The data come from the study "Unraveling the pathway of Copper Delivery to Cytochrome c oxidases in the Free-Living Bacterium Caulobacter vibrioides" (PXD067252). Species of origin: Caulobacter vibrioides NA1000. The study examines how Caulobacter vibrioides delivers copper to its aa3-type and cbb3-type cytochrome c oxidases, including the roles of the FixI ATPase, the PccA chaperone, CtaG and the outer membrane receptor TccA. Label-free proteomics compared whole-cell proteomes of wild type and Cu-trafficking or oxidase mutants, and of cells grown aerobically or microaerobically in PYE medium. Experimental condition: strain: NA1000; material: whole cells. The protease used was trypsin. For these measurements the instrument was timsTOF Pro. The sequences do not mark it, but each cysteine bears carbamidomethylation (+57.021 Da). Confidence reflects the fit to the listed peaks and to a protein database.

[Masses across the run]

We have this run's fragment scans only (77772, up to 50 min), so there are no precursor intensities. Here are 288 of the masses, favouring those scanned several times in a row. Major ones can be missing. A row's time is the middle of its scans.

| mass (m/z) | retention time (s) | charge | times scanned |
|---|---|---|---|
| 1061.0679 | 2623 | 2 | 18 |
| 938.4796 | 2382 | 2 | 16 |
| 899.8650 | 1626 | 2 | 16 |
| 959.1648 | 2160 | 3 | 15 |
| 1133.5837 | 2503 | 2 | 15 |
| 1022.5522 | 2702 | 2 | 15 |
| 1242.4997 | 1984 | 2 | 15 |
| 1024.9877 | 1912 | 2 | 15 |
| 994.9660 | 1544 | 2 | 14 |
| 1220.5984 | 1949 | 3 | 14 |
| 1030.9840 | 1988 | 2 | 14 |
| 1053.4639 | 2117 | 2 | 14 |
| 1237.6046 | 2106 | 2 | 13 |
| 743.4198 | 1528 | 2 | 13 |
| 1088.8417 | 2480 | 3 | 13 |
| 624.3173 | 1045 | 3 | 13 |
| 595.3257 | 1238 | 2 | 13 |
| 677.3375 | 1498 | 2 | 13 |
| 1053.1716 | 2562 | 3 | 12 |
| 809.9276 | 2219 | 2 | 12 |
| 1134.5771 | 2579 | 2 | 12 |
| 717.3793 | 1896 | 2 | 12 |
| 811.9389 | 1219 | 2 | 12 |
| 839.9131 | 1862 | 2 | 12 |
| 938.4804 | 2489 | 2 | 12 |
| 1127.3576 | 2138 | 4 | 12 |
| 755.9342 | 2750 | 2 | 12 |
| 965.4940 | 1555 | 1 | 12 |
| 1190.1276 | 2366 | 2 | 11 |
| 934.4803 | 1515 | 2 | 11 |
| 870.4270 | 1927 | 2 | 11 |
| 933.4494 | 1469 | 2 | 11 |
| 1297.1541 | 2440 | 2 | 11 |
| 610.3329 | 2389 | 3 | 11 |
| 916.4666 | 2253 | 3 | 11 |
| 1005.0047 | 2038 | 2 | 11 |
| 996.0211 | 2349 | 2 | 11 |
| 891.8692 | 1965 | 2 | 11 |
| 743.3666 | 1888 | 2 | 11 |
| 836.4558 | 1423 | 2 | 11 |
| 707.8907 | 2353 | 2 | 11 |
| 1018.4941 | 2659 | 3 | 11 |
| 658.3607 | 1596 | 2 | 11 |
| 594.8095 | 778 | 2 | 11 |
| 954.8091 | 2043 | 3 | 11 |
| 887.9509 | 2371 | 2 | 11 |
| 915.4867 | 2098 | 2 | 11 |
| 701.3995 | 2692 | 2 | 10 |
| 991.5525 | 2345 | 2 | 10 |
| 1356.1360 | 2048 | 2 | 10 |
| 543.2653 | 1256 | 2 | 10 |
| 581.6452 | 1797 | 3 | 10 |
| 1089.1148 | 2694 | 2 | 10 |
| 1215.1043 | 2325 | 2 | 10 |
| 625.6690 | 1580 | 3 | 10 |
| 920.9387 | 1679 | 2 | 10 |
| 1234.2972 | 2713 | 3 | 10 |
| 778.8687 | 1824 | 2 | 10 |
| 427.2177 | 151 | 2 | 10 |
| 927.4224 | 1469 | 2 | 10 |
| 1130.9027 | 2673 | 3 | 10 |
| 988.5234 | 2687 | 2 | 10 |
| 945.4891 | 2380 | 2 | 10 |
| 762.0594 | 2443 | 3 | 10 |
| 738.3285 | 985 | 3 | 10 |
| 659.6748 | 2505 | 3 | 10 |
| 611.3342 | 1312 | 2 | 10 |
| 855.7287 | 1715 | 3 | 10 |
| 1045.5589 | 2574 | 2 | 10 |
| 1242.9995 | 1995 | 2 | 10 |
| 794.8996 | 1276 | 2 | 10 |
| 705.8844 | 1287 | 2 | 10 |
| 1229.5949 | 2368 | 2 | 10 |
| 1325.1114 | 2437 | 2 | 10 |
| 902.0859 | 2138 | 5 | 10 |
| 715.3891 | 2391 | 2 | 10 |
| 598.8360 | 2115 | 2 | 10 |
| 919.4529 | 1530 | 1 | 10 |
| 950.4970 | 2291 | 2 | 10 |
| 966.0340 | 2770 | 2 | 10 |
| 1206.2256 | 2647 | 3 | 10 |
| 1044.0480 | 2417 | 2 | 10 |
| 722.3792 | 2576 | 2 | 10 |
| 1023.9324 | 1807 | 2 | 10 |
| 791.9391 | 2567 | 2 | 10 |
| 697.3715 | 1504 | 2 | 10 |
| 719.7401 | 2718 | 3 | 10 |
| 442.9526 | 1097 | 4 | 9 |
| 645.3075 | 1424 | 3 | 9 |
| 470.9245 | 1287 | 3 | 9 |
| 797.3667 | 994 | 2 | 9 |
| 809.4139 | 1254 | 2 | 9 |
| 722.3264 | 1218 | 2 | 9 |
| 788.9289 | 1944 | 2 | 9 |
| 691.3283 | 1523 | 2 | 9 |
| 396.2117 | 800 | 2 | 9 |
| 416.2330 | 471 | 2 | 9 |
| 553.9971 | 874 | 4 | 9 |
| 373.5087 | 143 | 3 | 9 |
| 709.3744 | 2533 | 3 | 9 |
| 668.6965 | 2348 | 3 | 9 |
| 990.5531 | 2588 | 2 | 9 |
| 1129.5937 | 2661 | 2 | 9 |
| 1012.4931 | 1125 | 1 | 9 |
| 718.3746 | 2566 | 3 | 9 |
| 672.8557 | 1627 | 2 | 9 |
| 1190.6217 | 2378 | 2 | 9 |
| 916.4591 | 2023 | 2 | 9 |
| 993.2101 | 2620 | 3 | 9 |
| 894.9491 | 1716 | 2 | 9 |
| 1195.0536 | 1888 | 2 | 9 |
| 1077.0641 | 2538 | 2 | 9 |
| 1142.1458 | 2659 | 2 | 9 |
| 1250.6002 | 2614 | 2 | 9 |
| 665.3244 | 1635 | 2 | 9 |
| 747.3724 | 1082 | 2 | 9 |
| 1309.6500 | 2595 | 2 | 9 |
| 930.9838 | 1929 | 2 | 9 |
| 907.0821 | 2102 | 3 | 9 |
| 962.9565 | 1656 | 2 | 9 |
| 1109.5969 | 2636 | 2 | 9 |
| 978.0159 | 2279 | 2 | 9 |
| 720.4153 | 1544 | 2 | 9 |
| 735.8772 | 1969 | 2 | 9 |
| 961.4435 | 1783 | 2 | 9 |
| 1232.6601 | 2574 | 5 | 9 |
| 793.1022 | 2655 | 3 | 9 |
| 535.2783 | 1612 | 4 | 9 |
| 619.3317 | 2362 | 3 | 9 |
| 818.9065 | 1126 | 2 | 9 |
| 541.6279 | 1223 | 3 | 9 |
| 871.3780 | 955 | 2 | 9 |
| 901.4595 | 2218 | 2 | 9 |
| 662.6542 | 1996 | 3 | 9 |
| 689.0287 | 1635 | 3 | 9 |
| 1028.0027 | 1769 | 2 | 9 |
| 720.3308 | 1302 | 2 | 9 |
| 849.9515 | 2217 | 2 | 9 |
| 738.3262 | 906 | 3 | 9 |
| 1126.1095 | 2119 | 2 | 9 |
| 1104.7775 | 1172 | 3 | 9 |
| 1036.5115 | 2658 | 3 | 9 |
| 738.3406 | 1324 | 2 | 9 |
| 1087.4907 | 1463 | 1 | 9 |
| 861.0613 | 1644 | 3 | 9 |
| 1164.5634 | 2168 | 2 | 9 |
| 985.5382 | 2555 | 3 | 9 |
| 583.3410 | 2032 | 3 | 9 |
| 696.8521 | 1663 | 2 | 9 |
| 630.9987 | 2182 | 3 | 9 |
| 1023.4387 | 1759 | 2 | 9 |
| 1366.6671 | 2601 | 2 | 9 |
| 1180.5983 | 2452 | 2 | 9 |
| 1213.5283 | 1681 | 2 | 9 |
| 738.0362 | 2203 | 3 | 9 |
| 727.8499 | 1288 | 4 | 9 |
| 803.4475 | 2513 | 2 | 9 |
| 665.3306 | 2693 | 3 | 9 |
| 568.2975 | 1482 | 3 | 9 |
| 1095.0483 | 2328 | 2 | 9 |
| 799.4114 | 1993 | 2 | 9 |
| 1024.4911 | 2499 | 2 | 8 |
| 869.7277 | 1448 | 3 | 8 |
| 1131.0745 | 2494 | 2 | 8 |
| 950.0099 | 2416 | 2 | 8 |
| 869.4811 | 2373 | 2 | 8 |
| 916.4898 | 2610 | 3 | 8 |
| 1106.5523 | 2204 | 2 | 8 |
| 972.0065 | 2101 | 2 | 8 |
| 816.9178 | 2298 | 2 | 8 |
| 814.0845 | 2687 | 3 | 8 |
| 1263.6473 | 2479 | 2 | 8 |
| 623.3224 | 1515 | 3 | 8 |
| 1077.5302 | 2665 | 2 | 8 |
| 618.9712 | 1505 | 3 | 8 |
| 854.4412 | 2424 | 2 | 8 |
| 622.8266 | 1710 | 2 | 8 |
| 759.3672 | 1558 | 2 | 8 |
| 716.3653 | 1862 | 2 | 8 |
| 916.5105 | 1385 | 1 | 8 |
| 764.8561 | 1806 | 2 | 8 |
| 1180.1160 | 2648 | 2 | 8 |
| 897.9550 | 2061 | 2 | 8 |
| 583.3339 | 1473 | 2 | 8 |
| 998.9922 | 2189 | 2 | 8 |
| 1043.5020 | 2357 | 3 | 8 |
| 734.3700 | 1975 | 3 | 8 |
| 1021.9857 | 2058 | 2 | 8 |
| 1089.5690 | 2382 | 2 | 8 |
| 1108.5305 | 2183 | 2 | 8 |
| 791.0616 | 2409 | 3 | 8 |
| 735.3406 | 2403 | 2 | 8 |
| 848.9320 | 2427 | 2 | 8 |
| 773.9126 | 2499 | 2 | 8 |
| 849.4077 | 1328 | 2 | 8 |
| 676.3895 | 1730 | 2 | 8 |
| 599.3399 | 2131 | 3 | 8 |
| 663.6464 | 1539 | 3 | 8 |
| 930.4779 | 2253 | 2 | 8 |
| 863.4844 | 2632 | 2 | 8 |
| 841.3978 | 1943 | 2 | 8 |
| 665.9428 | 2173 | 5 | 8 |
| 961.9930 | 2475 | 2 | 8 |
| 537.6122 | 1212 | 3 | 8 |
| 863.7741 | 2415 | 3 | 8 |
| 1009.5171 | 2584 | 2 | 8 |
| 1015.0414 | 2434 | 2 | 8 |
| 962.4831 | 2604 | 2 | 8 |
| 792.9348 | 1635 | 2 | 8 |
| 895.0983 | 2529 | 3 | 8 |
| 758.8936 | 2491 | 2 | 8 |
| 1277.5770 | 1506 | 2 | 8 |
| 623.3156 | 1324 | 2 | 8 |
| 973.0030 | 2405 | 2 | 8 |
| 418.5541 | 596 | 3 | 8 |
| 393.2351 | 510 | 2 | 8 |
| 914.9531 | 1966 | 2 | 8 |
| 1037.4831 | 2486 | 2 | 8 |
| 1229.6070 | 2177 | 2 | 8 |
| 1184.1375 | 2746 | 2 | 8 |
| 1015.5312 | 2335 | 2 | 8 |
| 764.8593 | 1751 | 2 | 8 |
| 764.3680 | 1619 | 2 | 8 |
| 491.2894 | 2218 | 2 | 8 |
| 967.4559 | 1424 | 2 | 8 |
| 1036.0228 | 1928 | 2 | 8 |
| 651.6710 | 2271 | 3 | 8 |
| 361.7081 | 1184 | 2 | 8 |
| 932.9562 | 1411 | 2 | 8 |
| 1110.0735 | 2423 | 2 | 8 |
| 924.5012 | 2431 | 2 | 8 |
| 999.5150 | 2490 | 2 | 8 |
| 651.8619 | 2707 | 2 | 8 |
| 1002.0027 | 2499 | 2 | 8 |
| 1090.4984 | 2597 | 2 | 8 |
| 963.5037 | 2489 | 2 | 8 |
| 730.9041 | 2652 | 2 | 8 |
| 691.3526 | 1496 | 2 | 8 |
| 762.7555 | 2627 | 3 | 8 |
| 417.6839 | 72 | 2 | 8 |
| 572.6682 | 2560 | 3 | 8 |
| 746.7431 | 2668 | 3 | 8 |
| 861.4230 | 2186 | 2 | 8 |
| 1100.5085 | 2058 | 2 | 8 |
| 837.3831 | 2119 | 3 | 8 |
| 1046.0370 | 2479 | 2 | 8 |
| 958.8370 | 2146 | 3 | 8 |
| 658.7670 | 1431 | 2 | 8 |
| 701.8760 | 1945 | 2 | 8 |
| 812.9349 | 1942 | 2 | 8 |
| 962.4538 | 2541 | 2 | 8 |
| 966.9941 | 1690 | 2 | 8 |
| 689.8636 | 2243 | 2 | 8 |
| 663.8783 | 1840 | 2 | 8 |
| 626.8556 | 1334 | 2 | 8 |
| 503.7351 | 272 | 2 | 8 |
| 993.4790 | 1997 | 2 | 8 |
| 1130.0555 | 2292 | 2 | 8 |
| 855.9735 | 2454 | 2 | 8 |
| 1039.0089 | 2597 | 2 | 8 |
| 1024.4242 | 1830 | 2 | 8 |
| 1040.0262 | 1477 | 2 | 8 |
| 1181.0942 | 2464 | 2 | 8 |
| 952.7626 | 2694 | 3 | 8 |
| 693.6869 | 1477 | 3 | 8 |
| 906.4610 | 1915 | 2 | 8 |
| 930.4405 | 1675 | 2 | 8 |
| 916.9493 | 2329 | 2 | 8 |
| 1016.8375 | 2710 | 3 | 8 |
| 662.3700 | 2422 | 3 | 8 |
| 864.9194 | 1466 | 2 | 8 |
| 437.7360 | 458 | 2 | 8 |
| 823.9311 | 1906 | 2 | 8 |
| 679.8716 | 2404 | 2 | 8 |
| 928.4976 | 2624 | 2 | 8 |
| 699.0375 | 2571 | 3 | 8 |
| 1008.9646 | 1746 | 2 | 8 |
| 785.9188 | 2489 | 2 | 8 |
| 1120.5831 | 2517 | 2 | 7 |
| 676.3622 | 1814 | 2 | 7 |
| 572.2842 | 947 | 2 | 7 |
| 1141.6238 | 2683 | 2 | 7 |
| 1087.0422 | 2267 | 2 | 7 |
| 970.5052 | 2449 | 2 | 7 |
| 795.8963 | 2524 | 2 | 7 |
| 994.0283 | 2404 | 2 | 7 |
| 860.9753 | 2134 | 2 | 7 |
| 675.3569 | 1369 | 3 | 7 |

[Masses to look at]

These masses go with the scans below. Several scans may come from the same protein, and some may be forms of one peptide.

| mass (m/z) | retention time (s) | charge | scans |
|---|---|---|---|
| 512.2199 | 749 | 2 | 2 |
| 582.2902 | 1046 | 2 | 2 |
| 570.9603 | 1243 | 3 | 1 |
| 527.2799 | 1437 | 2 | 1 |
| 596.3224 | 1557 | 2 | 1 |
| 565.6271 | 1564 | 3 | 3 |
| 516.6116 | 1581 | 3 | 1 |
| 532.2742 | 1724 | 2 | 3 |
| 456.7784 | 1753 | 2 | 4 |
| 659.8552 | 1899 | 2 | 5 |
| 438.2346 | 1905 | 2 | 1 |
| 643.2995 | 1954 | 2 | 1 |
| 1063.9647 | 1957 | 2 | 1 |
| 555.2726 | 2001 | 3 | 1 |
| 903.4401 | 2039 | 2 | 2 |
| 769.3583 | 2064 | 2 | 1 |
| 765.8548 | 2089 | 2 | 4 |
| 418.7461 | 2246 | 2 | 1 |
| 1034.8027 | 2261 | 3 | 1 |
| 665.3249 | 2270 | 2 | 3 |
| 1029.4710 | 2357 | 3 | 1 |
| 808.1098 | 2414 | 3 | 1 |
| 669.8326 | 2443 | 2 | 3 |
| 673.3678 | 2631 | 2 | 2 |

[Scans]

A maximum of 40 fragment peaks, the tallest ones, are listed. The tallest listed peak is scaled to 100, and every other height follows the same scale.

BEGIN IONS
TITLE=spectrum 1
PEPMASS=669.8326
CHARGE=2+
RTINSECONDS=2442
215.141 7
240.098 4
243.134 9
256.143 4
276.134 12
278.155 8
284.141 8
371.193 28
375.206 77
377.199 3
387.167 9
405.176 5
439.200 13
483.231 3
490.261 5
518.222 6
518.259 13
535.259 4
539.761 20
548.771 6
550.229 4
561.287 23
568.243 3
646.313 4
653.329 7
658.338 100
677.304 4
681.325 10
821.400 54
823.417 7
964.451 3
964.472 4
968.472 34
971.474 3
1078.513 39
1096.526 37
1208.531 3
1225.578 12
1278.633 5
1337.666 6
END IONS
Peak annotations:
* 278.155 = y2
* 375.206 = y3
* 561.287 = y4
* 658.338 = y5
* 821.400 = y6
* 968.472 = y7
* 1096.526 = y8
* 548.771 = y8^2+
* 1225.578 = y9
* 243.134 = b2
* 371.193 = b3
* 518.259 = b4
* 681.325 = b5
* 964.451 = b7
* 1208.531 = y9-NH3
* 215.141 = a2
* 653.329 = a5
* 256.143 = internal-PW-CO
* 276.134 = internal-QF
* 284.141 = internal-PW
* 387.167 = internal-EQF-H2O
* 405.176 = internal-EQF
* 439.200 = internal-QFY
* 568.243 = internal-EQFY
Candidates:
- LEQFYPWPMK (confidence 99%)
Protein: 2-oxoglutarate dehydrogenase E1 component (sucA, A0A0H3C4B5)

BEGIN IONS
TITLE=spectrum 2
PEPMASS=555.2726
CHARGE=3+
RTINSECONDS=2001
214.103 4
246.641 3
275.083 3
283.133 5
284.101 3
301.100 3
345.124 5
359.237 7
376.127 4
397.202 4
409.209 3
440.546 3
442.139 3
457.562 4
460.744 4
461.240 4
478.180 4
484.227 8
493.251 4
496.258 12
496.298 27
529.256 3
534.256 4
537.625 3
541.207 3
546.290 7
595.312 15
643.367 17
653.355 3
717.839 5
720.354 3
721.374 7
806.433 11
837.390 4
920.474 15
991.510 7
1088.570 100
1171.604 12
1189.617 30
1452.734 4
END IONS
Peak annotations:
* 359.237 = y3
* 496.298 = y4
* 643.367 = y5
* 806.433 = y6
* 920.474 = y7
* 460.744 = y7^2+
* 991.510 = y8
* 496.258 = y8^2+
* 1088.570 = y9
* 1189.617 = y10
* 595.312 = y10^2+
* 1171.604 = y10-H2O
* 275.083 = internal-NC
* 376.127 = internal-NCT
Candidates:
- VNCTTPANYFHALR (confidence 99%)
Protein: 2-oxoglutarate dehydrogenase E1 component (sucA, A0A0H3C4B5)

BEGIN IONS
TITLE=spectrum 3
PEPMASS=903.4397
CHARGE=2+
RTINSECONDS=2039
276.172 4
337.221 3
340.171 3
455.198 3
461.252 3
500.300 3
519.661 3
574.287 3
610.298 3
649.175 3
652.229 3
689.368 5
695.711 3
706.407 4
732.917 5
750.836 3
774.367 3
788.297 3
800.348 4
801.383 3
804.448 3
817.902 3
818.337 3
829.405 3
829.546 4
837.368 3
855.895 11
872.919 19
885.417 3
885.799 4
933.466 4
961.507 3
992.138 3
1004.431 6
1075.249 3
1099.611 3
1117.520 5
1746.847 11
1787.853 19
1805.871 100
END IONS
Peak annotations:
* 818.337 = y6
* 1004.431 = y7
* 1117.520 = y8
* 276.172 = b2
* 461.252 = b4
* 689.368 = b6
* 800.348 = y6-H2O
* 1805.871 = prec
Candidates:
- FKNADLIWCQEEPR (confidence 90%)
Protein: 2-oxoglutarate dehydrogenase E1 component (sucA, A0A0H3C4B5)

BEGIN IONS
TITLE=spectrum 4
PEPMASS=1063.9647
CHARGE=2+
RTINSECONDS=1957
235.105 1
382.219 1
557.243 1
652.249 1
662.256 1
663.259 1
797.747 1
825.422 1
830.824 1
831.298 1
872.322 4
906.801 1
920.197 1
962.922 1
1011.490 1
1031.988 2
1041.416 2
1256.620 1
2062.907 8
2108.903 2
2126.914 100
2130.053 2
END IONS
Peak annotations:
* 825.422 = y7
* 872.322 = b8
* 2126.914 = prec
Candidates:
- FGHNEGDDPTMTSPLM[Oxidation]YAK (confidence 55%)
Protein: 2-oxoglutarate dehydrogenase E1 component (sucA, A0A0H3C4B5), if the peptide is right

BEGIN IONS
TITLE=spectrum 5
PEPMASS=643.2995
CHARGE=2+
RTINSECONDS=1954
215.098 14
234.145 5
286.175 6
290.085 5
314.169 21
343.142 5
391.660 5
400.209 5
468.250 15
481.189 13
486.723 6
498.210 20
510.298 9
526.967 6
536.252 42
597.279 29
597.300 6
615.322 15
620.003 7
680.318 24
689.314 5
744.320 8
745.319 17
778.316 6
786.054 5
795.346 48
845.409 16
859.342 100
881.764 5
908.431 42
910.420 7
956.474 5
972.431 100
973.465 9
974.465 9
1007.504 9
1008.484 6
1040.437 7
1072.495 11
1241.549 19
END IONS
Peak annotations:
* 498.210 = y3
* 597.279 = y4
* 744.320 = y5
* 859.342 = y6
* 972.431 = y7
* 486.723 = y7^2+
* 536.252 = y8^2+
* 215.098 = b2
* 314.169 = b3
* 689.314 = b6
* 481.189 = y3-NH3
* 680.318 = y5-CH4SO
* 795.346 = y6-CH4SO
* 908.431 = y7-CH4SO
* 286.175 = a3
Candidates:
- DVVIDM[Oxidation]VCYR (confidence 99%)
Protein: 2-oxoglutarate dehydrogenase E1 component (sucA, A0A0H3C4B5)

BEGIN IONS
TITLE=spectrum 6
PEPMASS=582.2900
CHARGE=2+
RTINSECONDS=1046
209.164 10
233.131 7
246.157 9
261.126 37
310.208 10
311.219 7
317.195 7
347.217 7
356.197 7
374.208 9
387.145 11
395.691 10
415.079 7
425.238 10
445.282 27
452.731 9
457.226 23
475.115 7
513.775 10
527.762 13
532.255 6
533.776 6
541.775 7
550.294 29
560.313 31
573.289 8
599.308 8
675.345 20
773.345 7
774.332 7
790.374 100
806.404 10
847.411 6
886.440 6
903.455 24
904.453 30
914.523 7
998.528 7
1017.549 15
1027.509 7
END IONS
Peak annotations:
* 246.157 = y2
* 317.195 = y3
* 445.282 = y4
* 560.313 = y5
* 675.345 = y6
* 790.374 = y7
* 395.691 = y7^2+
* 903.455 = y8
* 261.126 = b2
* 374.208 = b3
* 773.345 = y7-NH3
* 886.440 = y8-NH3
* 998.528 = y9-H2O
* 356.197 = b3-H2O
* 425.238 = b4-CH4SO
* 233.131 = a2
* 550.294 = prec-CH4SO^2+
* 573.289 = prec-H2O^2+
Candidates:
- M[Oxidation]LIDDDKAAR (confidence 99%)
Protein: Uncharacterized protein (CCNA_02436, A0A0H3CC34)

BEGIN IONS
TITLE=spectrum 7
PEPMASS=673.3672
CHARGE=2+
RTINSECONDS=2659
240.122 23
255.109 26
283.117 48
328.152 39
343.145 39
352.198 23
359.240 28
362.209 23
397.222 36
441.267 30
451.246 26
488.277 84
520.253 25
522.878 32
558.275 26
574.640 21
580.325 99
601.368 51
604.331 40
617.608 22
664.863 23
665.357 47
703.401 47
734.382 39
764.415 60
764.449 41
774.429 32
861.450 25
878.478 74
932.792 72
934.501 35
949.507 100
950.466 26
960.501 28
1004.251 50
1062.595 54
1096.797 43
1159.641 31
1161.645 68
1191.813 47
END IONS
Peak annotations:
* 359.240 = y3
* 488.277 = y4
* 601.368 = y5
* 764.415 = y6
* 878.478 = y7
* 949.507 = y8
* 1062.595 = y9
* 1159.641 = y10
* 580.325 = y10^2+
* 397.222 = b3
* 861.450 = y7-NH3
* 664.863 = prec-NH3^2+
Candidates:
- WPLANYLELAR (confidence 99%)
Protein: ADP-heptose LPS heptosyltransferase (CCNA_01930, A0A0H3C9G5)

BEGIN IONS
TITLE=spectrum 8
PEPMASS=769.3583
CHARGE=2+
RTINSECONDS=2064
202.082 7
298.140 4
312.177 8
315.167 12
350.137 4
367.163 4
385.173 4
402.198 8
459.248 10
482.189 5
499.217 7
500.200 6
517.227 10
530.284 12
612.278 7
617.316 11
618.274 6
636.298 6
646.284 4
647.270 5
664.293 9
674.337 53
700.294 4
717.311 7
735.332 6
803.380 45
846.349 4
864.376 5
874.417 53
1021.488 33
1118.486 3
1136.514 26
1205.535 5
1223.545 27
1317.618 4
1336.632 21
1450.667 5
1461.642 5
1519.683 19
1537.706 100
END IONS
Peak annotations:
* 312.177 = y2
* 459.248 = y3
* 530.284 = y4
* 617.316 = y5
* 674.337 = y6
* 803.380 = y7
* 874.417 = y8
* 1021.488 = y9
* 1136.514 = y10
* 1223.545 = y11
* 612.278 = y11^2+
* 1336.632 = y12
* 1450.667 = y13
* 202.082 = b2
* 315.167 = b3
* 402.198 = b4
* 517.227 = b5
* 664.293 = b6
* 735.332 = b7
* 864.376 = b8
* 1205.535 = y11-H2O
* 298.140 = b3-NH3
* 385.173 = b4-NH3
* 499.217 = b5-H2O
* 500.200 = b5-NH3
* 646.284 = b6-H2O
* 647.270 = b6-NH3
* 636.298 = a6
* 1537.706 = prec
* 350.137 = internal-SDF
Candidates:
- SNLSDFAEGSAFHR (confidence 99%)
Protein: 2-oxoglutarate dehydrogenase E1 component (sucA, A0A0H3C4B5)

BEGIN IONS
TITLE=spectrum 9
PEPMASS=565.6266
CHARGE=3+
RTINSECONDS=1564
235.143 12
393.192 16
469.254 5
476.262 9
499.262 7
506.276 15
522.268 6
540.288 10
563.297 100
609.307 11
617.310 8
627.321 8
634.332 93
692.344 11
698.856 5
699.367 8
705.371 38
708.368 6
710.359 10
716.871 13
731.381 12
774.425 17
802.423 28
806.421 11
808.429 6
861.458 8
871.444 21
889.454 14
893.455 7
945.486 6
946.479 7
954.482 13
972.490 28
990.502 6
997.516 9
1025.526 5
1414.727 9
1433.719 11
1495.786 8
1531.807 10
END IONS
Peak annotations:
* 393.192 = y3
* 506.276 = y4
* 563.297 = y5
* 634.332 = y6
* 705.371 = y7
* 806.421 = y8
* 893.455 = y9
* 716.871 = y15^2+
* 1531.807 = y16
* 476.262 = b4
* 731.381 = b7
* 802.423 = b8
* 889.454 = b9
* 990.502 = b10
* 1433.719 = b15
* 617.310 = y6-NH3
* 946.479 = y10-H2O
* 1414.727 = y15-H2O
* 627.321 = b6-NH3
* 871.444 = b9-H2O
* 972.490 = b10-H2O
* 522.268 = b11-H2O^2+
* 708.368 = b15-H2O^2+
* 235.143 = a2
* 774.425 = a8
* 861.458 = a9
Candidates:
- YVGRPASASTAAGLMSR (confidence 99%)
Protein: 2-oxoglutarate dehydrogenase E1 component (sucA, A0A0H3C4B5)

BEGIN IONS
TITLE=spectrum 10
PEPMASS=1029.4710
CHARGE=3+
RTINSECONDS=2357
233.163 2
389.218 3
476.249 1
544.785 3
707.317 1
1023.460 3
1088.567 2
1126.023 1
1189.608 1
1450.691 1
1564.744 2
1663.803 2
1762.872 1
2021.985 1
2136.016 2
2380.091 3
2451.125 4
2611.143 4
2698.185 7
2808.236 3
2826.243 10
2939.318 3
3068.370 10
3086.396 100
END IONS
Peak annotations:
* 1088.567 = y9
* 544.785 = y9^2+
* 1189.608 = y10
* 1450.691 = y12
* 1564.744 = y13
* 1663.803 = y14
* 1762.872 = y15
* 2021.985 = y17
* 2136.016 = y18
* 1126.023 = y19^2+
* 2380.091 = y20
* 2451.125 = y21
* 2611.143 = y22
* 2698.185 = y23
* 2826.243 = y24
* 2939.318 = y25
* 389.218 = b3
* 476.249 = b4
* 707.317 = b6
* 2808.236 = y24-H2O
* 233.163 = a2
* 1023.460 = prec-H2O^3+
* 3086.396 = prec
Candidates:
- FLQSCAEDNMQVVNCTTPANYFHALR (confidence 99%)
Protein: 2-oxoglutarate dehydrogenase E1 component (sucA, A0A0H3C4B5)

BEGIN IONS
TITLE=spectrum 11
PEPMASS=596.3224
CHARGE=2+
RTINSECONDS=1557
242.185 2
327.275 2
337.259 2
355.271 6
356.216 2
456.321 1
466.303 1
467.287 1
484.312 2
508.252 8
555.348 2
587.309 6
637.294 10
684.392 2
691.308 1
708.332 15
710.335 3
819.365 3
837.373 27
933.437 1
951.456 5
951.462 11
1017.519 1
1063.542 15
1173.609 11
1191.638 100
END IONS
Peak annotations:
* 508.252 = y4
* 637.294 = y5
* 708.332 = y6
* 837.373 = y7
* 1063.542 = y9
* 242.185 = b2
* 355.271 = b3
* 484.312 = b4
* 555.348 = b5
* 684.392 = b6
* 1017.519 = b9
* 691.308 = y6-NH3
* 819.365 = y7-H2O
* 933.437 = y8-NH3
* 337.259 = b3-H2O
* 466.303 = b4-H2O
* 467.287 = b4-NH3
* 327.275 = a3
* 456.321 = a4
* 587.309 = prec-H2O^2+
* 1191.638 = prec
* 356.216 = internal-LIE
Candidates:
- KLIEAEGFER (confidence 99%)
Protein: 2-oxoglutarate dehydrogenase E1 component (sucA, A0A0H3C4B5)

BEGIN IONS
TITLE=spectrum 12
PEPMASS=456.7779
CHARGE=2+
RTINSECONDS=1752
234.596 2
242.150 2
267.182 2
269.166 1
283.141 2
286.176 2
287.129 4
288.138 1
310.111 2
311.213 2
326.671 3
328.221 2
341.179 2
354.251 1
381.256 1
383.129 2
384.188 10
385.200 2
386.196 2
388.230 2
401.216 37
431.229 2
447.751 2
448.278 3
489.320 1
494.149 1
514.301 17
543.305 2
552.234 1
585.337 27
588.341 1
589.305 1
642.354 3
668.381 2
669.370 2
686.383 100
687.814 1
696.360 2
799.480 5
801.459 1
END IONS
Peak annotations:
* 401.216 = y3
* 514.301 = y4
* 585.337 = y5
* 686.383 = y6
* 799.480 = y7
* 328.221 = b3
* 384.188 = y3-NH3
* 668.381 = y6-H2O
* 381.256 = b4-H2O
* 286.176 = internal-ITA
Candidates:
- LITAIPER (confidence 70%)
- ILTALPER (confidence 30%)
Mass alone cannot separate the I and L versions.
Protein: 2-oxoglutarate dehydrogenase E1 component (sucA, A0A0H3C4B5)

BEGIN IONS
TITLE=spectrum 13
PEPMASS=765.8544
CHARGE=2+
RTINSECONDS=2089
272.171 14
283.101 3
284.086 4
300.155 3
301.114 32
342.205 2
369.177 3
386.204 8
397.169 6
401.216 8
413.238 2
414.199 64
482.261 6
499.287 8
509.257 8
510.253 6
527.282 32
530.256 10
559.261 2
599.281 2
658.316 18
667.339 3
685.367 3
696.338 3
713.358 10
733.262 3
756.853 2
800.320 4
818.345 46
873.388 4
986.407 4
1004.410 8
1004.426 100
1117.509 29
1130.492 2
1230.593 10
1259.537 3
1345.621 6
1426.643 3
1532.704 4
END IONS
Relative to scan 3, this peptide measures about 275.17 Da lighter. Shared peaks include scan 3's y6, y7 and y8. Moved by the same mass: scan 3's b6 to 414.199 (b4 here).
Peak annotations:
* 272.171 = y2
* 401.216 = y3
* 530.256 = y4
* 658.316 = y5
* 818.345 = y6
* 1004.426 = y7
* 1117.509 = y8
* 559.261 = y8^2+
* 1230.593 = y9
* 1345.621 = y10
* 301.114 = b3
* 414.199 = b4
* 527.282 = b5
* 713.358 = b6
* 873.388 = b7
* 1130.492 = b9
* 1259.537 = b10
* 986.407 = y7-H2O
* 283.101 = b3-H2O
* 284.086 = b3-NH3
* 397.169 = b4-NH3
* 510.253 = b5-NH3
* 696.338 = b6-NH3
* 386.204 = a4
* 499.287 = a5
* 685.367 = a6
* 756.853 = prec-H2O^2+
* 300.155 = internal-ADL
* 342.205 = internal-DLI
* 413.238 = internal-ADLI
Candidates:
- NADLIWCQEEPR (confidence 99%)
Protein: 2-oxoglutarate dehydrogenase E1 component (sucA, A0A0H3C4B5)

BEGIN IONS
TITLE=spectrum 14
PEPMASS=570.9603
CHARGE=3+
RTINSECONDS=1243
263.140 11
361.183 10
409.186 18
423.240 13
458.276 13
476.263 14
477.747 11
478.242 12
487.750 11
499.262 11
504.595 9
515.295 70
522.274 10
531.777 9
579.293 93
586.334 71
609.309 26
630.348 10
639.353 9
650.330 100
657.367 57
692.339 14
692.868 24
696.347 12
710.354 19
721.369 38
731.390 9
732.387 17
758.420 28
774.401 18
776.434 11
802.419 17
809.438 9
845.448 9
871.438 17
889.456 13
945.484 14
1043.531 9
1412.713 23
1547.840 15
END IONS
Relative to scan 9, the neutral mass is about 16.00 Da heavier. The peaks in common include that scan's b4, b7, b8 and b9. Moved by the same mass: scan 9's y3 to 409.186, y4 to 522.274, y5 to 579.293, y6 to 650.330, y7 to 721.369.
Peak annotations:
* 409.186 = y3
* 522.274 = y4
* 579.293 = y5
* 650.330 = y6
* 721.369 = y7
* 361.183 = y7^2+
* 774.401 = y16^2+
* 263.140 = b2
* 476.263 = b4
* 731.390 = b7
* 802.419 = b8
* 889.456 = b9
* 458.276 = y4-CH4SO
* 515.295 = y5-CH4SO
* 586.334 = y6-CH4SO
* 657.367 = y7-CH4SO
* 758.420 = y8-CH4SO
* 845.448 = y9-CH4SO
* 609.309 = y13-H2O^2+
* 871.438 = b9-H2O
* 1043.531 = b11-H2O
Candidates:
- YVGRPASASTAAGLM[Oxidation]SR (confidence 99%)
Protein: 2-oxoglutarate dehydrogenase E1 component (sucA, A0A0H3C4B5)

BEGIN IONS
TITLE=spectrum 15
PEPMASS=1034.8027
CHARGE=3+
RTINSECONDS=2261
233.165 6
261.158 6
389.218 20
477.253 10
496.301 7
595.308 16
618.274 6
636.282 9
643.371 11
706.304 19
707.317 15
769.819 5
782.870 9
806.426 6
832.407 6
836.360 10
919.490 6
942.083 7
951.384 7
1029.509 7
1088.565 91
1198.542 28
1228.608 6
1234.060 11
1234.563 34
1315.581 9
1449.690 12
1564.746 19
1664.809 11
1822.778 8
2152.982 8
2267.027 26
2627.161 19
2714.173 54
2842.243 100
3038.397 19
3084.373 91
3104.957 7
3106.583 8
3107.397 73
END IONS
Against scan 10, this peptide measures about 16.00 Da heavier. Recurring here: scan 10's b3, b6, y9 and y13. Shifted by that mass: scan 10's y22 to 2627.161, y23 to 2714.173, y24 to 2842.243.
Peak annotations:
* 496.301 = y4
* 643.371 = y5
* 806.426 = y6
* 1088.565 = y9
* 595.308 = y10^2+
* 1564.746 = y13
* 782.870 = y13^2+
* 832.407 = y14^2+
* 2267.027 = y19
* 1198.542 = y20^2+
* 1234.060 = y21^2+
* 2627.161 = y22
* 2714.173 = y23
* 2842.243 = y24
* 261.158 = b2
* 389.218 = b3
* 636.282 = b5
* 707.317 = b6
* 836.360 = b7
* 951.384 = b8
* 618.274 = b5-H2O
* 233.165 = a2
Candidates:
- FLQSCAEDNM[Oxidation]QVVNCTTPANYFHALR (confidence 99%)
Protein: 2-oxoglutarate dehydrogenase E1 component (sucA, A0A0H3C4B5)

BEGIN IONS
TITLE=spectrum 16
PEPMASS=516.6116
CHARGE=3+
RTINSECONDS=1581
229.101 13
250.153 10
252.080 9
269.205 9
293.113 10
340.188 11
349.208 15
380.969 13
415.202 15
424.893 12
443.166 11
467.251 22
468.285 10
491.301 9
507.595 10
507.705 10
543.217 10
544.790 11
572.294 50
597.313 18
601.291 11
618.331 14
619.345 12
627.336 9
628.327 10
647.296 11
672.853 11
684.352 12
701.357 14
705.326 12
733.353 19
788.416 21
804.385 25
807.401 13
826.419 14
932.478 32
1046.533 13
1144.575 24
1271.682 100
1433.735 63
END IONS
Peak annotations:
* 618.331 = y5
* 733.353 = y6
* 804.385 = y7
* 932.478 = y8
* 1046.533 = y9
* 572.294 = y10^2+
* 1271.682 = y11
* 672.853 = b11^2+
* 701.357 = b12^2+
* 601.291 = y5-NH3
* 627.336 = y11-H2O^2+
* 415.202 = internal-DWL
Candidates:
- IYKPNKADWLDGK (confidence 99%)
Protein: 2-oxoglutarate dehydrogenase E1 component (sucA, A0A0H3C4B5)

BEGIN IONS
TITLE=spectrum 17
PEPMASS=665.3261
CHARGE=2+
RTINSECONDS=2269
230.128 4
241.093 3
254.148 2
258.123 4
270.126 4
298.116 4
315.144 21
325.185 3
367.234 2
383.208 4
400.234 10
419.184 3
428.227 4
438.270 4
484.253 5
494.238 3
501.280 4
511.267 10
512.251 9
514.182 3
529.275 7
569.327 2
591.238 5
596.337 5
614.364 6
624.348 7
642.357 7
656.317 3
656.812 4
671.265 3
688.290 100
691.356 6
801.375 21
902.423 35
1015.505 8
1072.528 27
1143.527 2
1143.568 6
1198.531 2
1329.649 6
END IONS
Peak annotations:
* 419.184 = y3
* 591.238 = y5
* 688.290 = y6
* 801.375 = y7
* 902.423 = y8
* 1015.505 = y9
* 1072.528 = y10
* 1143.568 = y11
* 258.123 = b2
* 315.144 = b3
* 428.227 = b4
* 529.275 = b5
* 642.357 = b6
* 671.265 = y6-NH3
* 511.267 = b5-H2O
* 624.348 = b6-H2O
* 230.128 = a2
* 400.234 = a4
* 501.280 = a5
* 614.364 = a6
* 656.317 = prec-H2O^2+
* 656.812 = prec-NH3^2+
* 1329.649 = prec
Candidates:
- WAGLTLPGDEDR (confidence 99%)
Protein: 2-oxoglutarate dehydrogenase E1 component (sucA, A0A0H3C4B5)

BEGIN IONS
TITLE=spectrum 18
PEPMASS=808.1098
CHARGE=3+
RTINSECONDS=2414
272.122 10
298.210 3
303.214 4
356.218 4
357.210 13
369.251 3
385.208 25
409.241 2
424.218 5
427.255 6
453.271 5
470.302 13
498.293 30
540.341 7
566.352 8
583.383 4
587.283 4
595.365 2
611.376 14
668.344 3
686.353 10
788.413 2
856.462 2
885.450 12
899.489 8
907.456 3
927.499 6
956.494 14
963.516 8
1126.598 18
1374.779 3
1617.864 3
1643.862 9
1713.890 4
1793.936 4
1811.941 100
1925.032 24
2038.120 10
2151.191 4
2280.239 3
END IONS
Peak annotations:
* 303.214 = y2
* 885.450 = y9
* 956.494 = y10
* 1126.598 = y12
* 1643.862 = y17
* 1811.941 = y19
* 1925.032 = y20
* 2038.120 = y21
* 2151.191 = y22
* 2280.239 = y23
* 272.122 = b3
* 385.208 = b4
* 498.293 = b5
* 611.376 = b6
* 686.353 = y14-NH3^2+
* 1793.936 = y19-H2O
* 583.383 = a6
* 356.218 = internal-ELL
* 424.218 = internal-PAGPT
* 427.255 = internal-AELL
* 587.283 = internal-PAGPTY
Candidates:
- AAELLLPAGPTYVGLAPGAGGQDKR (confidence 90%)
Protein: ADP-heptose LPS heptosyltransferase (CCNA_01930, A0A0H3C9G5)

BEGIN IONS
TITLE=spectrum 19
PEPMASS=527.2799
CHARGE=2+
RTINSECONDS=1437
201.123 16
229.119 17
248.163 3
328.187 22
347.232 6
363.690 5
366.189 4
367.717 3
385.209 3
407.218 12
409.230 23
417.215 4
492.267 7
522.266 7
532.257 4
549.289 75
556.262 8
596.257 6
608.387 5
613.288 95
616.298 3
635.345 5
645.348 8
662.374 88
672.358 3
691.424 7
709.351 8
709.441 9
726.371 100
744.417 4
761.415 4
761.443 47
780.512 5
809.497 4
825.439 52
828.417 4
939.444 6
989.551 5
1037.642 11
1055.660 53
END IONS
Peak annotations:
* 409.230 = y3
* 556.262 = y4
* 613.288 = y5
* 726.371 = y6
* 363.690 = y6^2+
* 825.439 = y7
* 229.119 = b2
* 328.187 = b3
* 492.267 = y4-CH4SO
* 549.289 = y5-CH4SO
* 596.257 = y5-NH3
* 662.374 = y6-CH4SO
* 709.351 = y6-NH3
* 761.443 = y7-CH4SO
* 201.123 = a2
* 417.215 = internal-VLGM[Oxidation]
Candidates:
- DIVLGM[Oxidation]PHR (confidence 99%)
Protein: 2-oxoglutarate dehydrogenase E1 component (sucA, A0A0H3C4B5)

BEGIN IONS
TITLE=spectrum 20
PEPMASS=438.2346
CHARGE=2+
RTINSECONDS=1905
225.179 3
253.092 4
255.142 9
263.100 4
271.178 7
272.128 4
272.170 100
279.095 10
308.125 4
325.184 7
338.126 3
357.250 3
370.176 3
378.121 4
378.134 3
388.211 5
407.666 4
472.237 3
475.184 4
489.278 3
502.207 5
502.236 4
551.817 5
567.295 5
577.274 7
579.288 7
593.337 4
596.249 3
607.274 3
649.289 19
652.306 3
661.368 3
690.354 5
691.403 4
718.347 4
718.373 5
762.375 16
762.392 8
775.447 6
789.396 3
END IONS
Peak annotations:
* 272.170 = y2
* 649.289 = y5
* 762.375 = y6
* 489.278 = b4
* 255.142 = y2-NH3
* 370.176 = y3-NH3
* 475.184 = internal-FDDP
Candidates:
- LIFDDPR (confidence 95%)
Protein: Uncharacterized protein (CCNA_02091, A0A0H3C8X9)

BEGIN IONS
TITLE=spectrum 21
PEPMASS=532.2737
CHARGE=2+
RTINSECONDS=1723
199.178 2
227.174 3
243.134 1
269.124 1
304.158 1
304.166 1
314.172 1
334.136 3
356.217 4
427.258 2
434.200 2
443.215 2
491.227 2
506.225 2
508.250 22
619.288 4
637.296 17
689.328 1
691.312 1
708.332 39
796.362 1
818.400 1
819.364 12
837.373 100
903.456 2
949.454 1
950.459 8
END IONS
Compared with scan 11, this peptide measures about 128.10 Da lighter. Shared peaks include that scan's y4, y5, y6 and y7. Shifted by that mass: that scan's b3 to 227.174 (b2 here), b4 to 356.217 (b3 here), b5 to 427.258 (b4 here).
Peak annotations:
* 304.158 = y2
* 508.250 = y4
* 637.296 = y5
* 708.332 = y6
* 837.373 = y7
* 950.459 = y8
* 227.174 = b2
* 356.217 = b3
* 427.258 = b4
* 434.200 = y3-NH3
* 491.227 = y4-NH3
* 619.288 = y5-H2O
* 691.312 = y6-NH3
* 819.364 = y7-H2O
* 199.178 = a2
* 243.134 = internal-IE
* 314.172 = internal-IEA
* 443.215 = internal-IEAE
Candidates:
- LIEAEGFER (confidence 99%)
Protein: 2-oxoglutarate dehydrogenase E1 component (sucA, A0A0H3C4B5)

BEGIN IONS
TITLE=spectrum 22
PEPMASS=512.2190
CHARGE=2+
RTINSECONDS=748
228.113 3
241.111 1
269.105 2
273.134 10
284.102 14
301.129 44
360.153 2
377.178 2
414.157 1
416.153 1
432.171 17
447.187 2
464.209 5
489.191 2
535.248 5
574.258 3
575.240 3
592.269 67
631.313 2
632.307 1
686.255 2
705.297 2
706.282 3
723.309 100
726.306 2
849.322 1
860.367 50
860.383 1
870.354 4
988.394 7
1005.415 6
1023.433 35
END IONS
Peak annotations:
* 377.178 = y3
* 464.209 = y4
* 535.248 = y5
* 592.269 = y6
* 723.309 = y7
* 860.367 = y8
* 301.129 = b2
* 432.171 = b3
* 489.191 = b4
* 849.322 = b8
* 360.153 = y3-NH3
* 447.187 = y4-NH3
* 574.258 = y6-H2O
* 575.240 = y6-NH3
* 705.297 = y7-H2O
* 706.282 = y7-NH3
* 414.157 = b3-H2O
* 273.134 = a2
* 1023.433 = prec
* 241.111 = internal-HM-CO
* 269.105 = internal-HM
Candidates:
- YHMGASSDR (confidence 99%)
Protein: 2-oxoglutarate dehydrogenase E1 component (sucA, A0A0H3C4B5)

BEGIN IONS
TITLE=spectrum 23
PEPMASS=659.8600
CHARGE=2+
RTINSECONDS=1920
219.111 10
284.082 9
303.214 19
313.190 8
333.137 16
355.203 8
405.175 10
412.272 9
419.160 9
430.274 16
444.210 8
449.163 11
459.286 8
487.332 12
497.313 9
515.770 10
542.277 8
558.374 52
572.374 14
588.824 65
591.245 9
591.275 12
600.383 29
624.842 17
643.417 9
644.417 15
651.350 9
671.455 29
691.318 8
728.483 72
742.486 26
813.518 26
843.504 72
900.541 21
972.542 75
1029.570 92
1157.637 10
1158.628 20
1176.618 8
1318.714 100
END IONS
Peak annotations:
* 303.214 = y2
* 487.332 = y4
* 558.374 = y5
* 671.455 = y6
* 728.483 = y7
* 843.504 = y8
* 972.542 = y9
* 1029.570 = y10
* 1176.618 = y11
* 588.824 = y11^2+
* 591.245 = b6
* 1158.628 = y11-H2O
* 651.350 = prec-NH3^2+
* 1318.714 = prec
* 219.111 = internal-AF
* 405.175 = internal-AFGE
Candidates:
- AAFGEDGLAALRK (confidence 99%)
Protein: Uncharacterized protein (CCNA_02436, A0A0H3CC34)
Likely interfering peptide: GGSDTSAVAIAAAVK (2+, m/z 659.36): y6 572.374, y7 643.417, y8 742.486, y9 813.518

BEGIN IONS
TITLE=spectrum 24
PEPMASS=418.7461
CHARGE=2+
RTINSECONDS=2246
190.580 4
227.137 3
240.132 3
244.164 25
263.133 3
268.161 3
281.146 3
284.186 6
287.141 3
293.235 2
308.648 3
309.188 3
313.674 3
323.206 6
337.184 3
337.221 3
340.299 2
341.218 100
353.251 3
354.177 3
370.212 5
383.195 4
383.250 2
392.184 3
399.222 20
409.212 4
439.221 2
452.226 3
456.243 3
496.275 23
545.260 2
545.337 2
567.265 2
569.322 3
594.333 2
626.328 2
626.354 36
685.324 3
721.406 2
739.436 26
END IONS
Peak annotations:
* 244.164 = y2
* 341.218 = y3
* 456.243 = y4
* 569.322 = y5
* 626.354 = y6
* 313.674 = y6^2+
* 739.436 = y7
* 268.161 = b3
* 496.275 = b5
* 227.137 = y2-NH3
* 323.206 = y3-H2O
* 439.221 = y4-NH3
* 399.222 = internal-LGLD
Candidates:
- PLGLDPPK (confidence 99%)
Protein: 2-oxoglutarate dehydrogenase E1 component (sucA, A0A0H3C4B5)

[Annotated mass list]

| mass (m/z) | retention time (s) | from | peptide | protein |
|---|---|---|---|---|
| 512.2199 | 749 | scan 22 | YHMGASSDR | sucA |
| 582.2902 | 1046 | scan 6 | M[Oxidation]LIDDDKAAR | Uncharacterized protein (A0A0H3CC34) |
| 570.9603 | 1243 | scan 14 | YVGRPASASTAAGLM[Oxidation]SR | sucA |
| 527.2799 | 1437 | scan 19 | DIVLGM[Oxidation]PHR | sucA |
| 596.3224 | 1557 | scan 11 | KLIEAEGFER | sucA |
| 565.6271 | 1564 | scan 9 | YVGRPASASTAAGLMSR | sucA |
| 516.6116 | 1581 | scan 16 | IYKPNKADWLDGK | sucA |
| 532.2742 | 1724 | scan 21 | LIEAEGFER | sucA |
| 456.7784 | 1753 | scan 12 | LITAIPER (I or L uncertain) | sucA |
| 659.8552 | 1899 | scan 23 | AAFGEDGLAALRK | Uncharacterized protein (A0A0H3CC34) |
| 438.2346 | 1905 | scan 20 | LIFDDPR | Uncharacterized protein (A0A0H3C8X9) |
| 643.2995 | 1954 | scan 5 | DVVIDM[Oxidation]VCYR | sucA |
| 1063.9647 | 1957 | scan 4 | FGHNEGDDPTMTSPLM[Oxidation]YAK (uncertain) | sucA, if the peptide is right |
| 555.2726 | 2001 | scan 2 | VNCTTPANYFHALR | sucA |
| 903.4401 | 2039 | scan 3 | FKNADLIWCQEEPR | sucA |
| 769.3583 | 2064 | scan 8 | SNLSDFAEGSAFHR | sucA |
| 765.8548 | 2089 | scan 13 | NADLIWCQEEPR | sucA |
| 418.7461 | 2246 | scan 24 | PLGLDPPK | sucA |
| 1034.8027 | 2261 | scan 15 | FLQSCAEDNM[Oxidation]QVVNCTTPANYFHALR | sucA |
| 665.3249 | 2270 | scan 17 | WAGLTLPGDEDR | sucA |
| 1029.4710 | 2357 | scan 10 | FLQSCAEDNMQVVNCTTPANYFHALR | sucA |
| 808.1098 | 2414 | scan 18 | AAELLLPAGPTYVGLAPGAGGQDKR | ADP-heptose LPS heptosyltransferase (A0A0H3C9G5) |
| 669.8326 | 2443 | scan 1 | LEQFYPWPMK | sucA |
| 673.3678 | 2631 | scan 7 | WPLANYLELAR | ADP-heptose LPS heptosyltransferase (A0A0H3C9G5) |

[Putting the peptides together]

- Scans 1, 2, 3, 5, 8, 9, 10, 11, 12, 13, 14, 15, 16, 17, 19, 21, 22 and 24: 16 peptides of 2-oxoglutarate dehydrogenase E1 component (sucA, A0A0H3C4B5). These scans cover residues 143-150, 239-248, 286-294, 333-341, 486-495, 561-585, 602-609, 779-804, 831-844, 898-907, 916-929 and 957-973 of its 987 residues. Scan 4 may belong here too.
- Scans 6 and 23: 2 peptides of Uncharacterized protein (CCNA_02436, A0A0H3CC34). These scans cover residues 1-10 and 105-117 of its 149 residues.
- Scans 7 and 18: 2 peptides of ADP-heptose LPS heptosyltransferase (CCNA_01930, A0A0H3C9G5). These scans cover residues 158-193 of its 323 residues.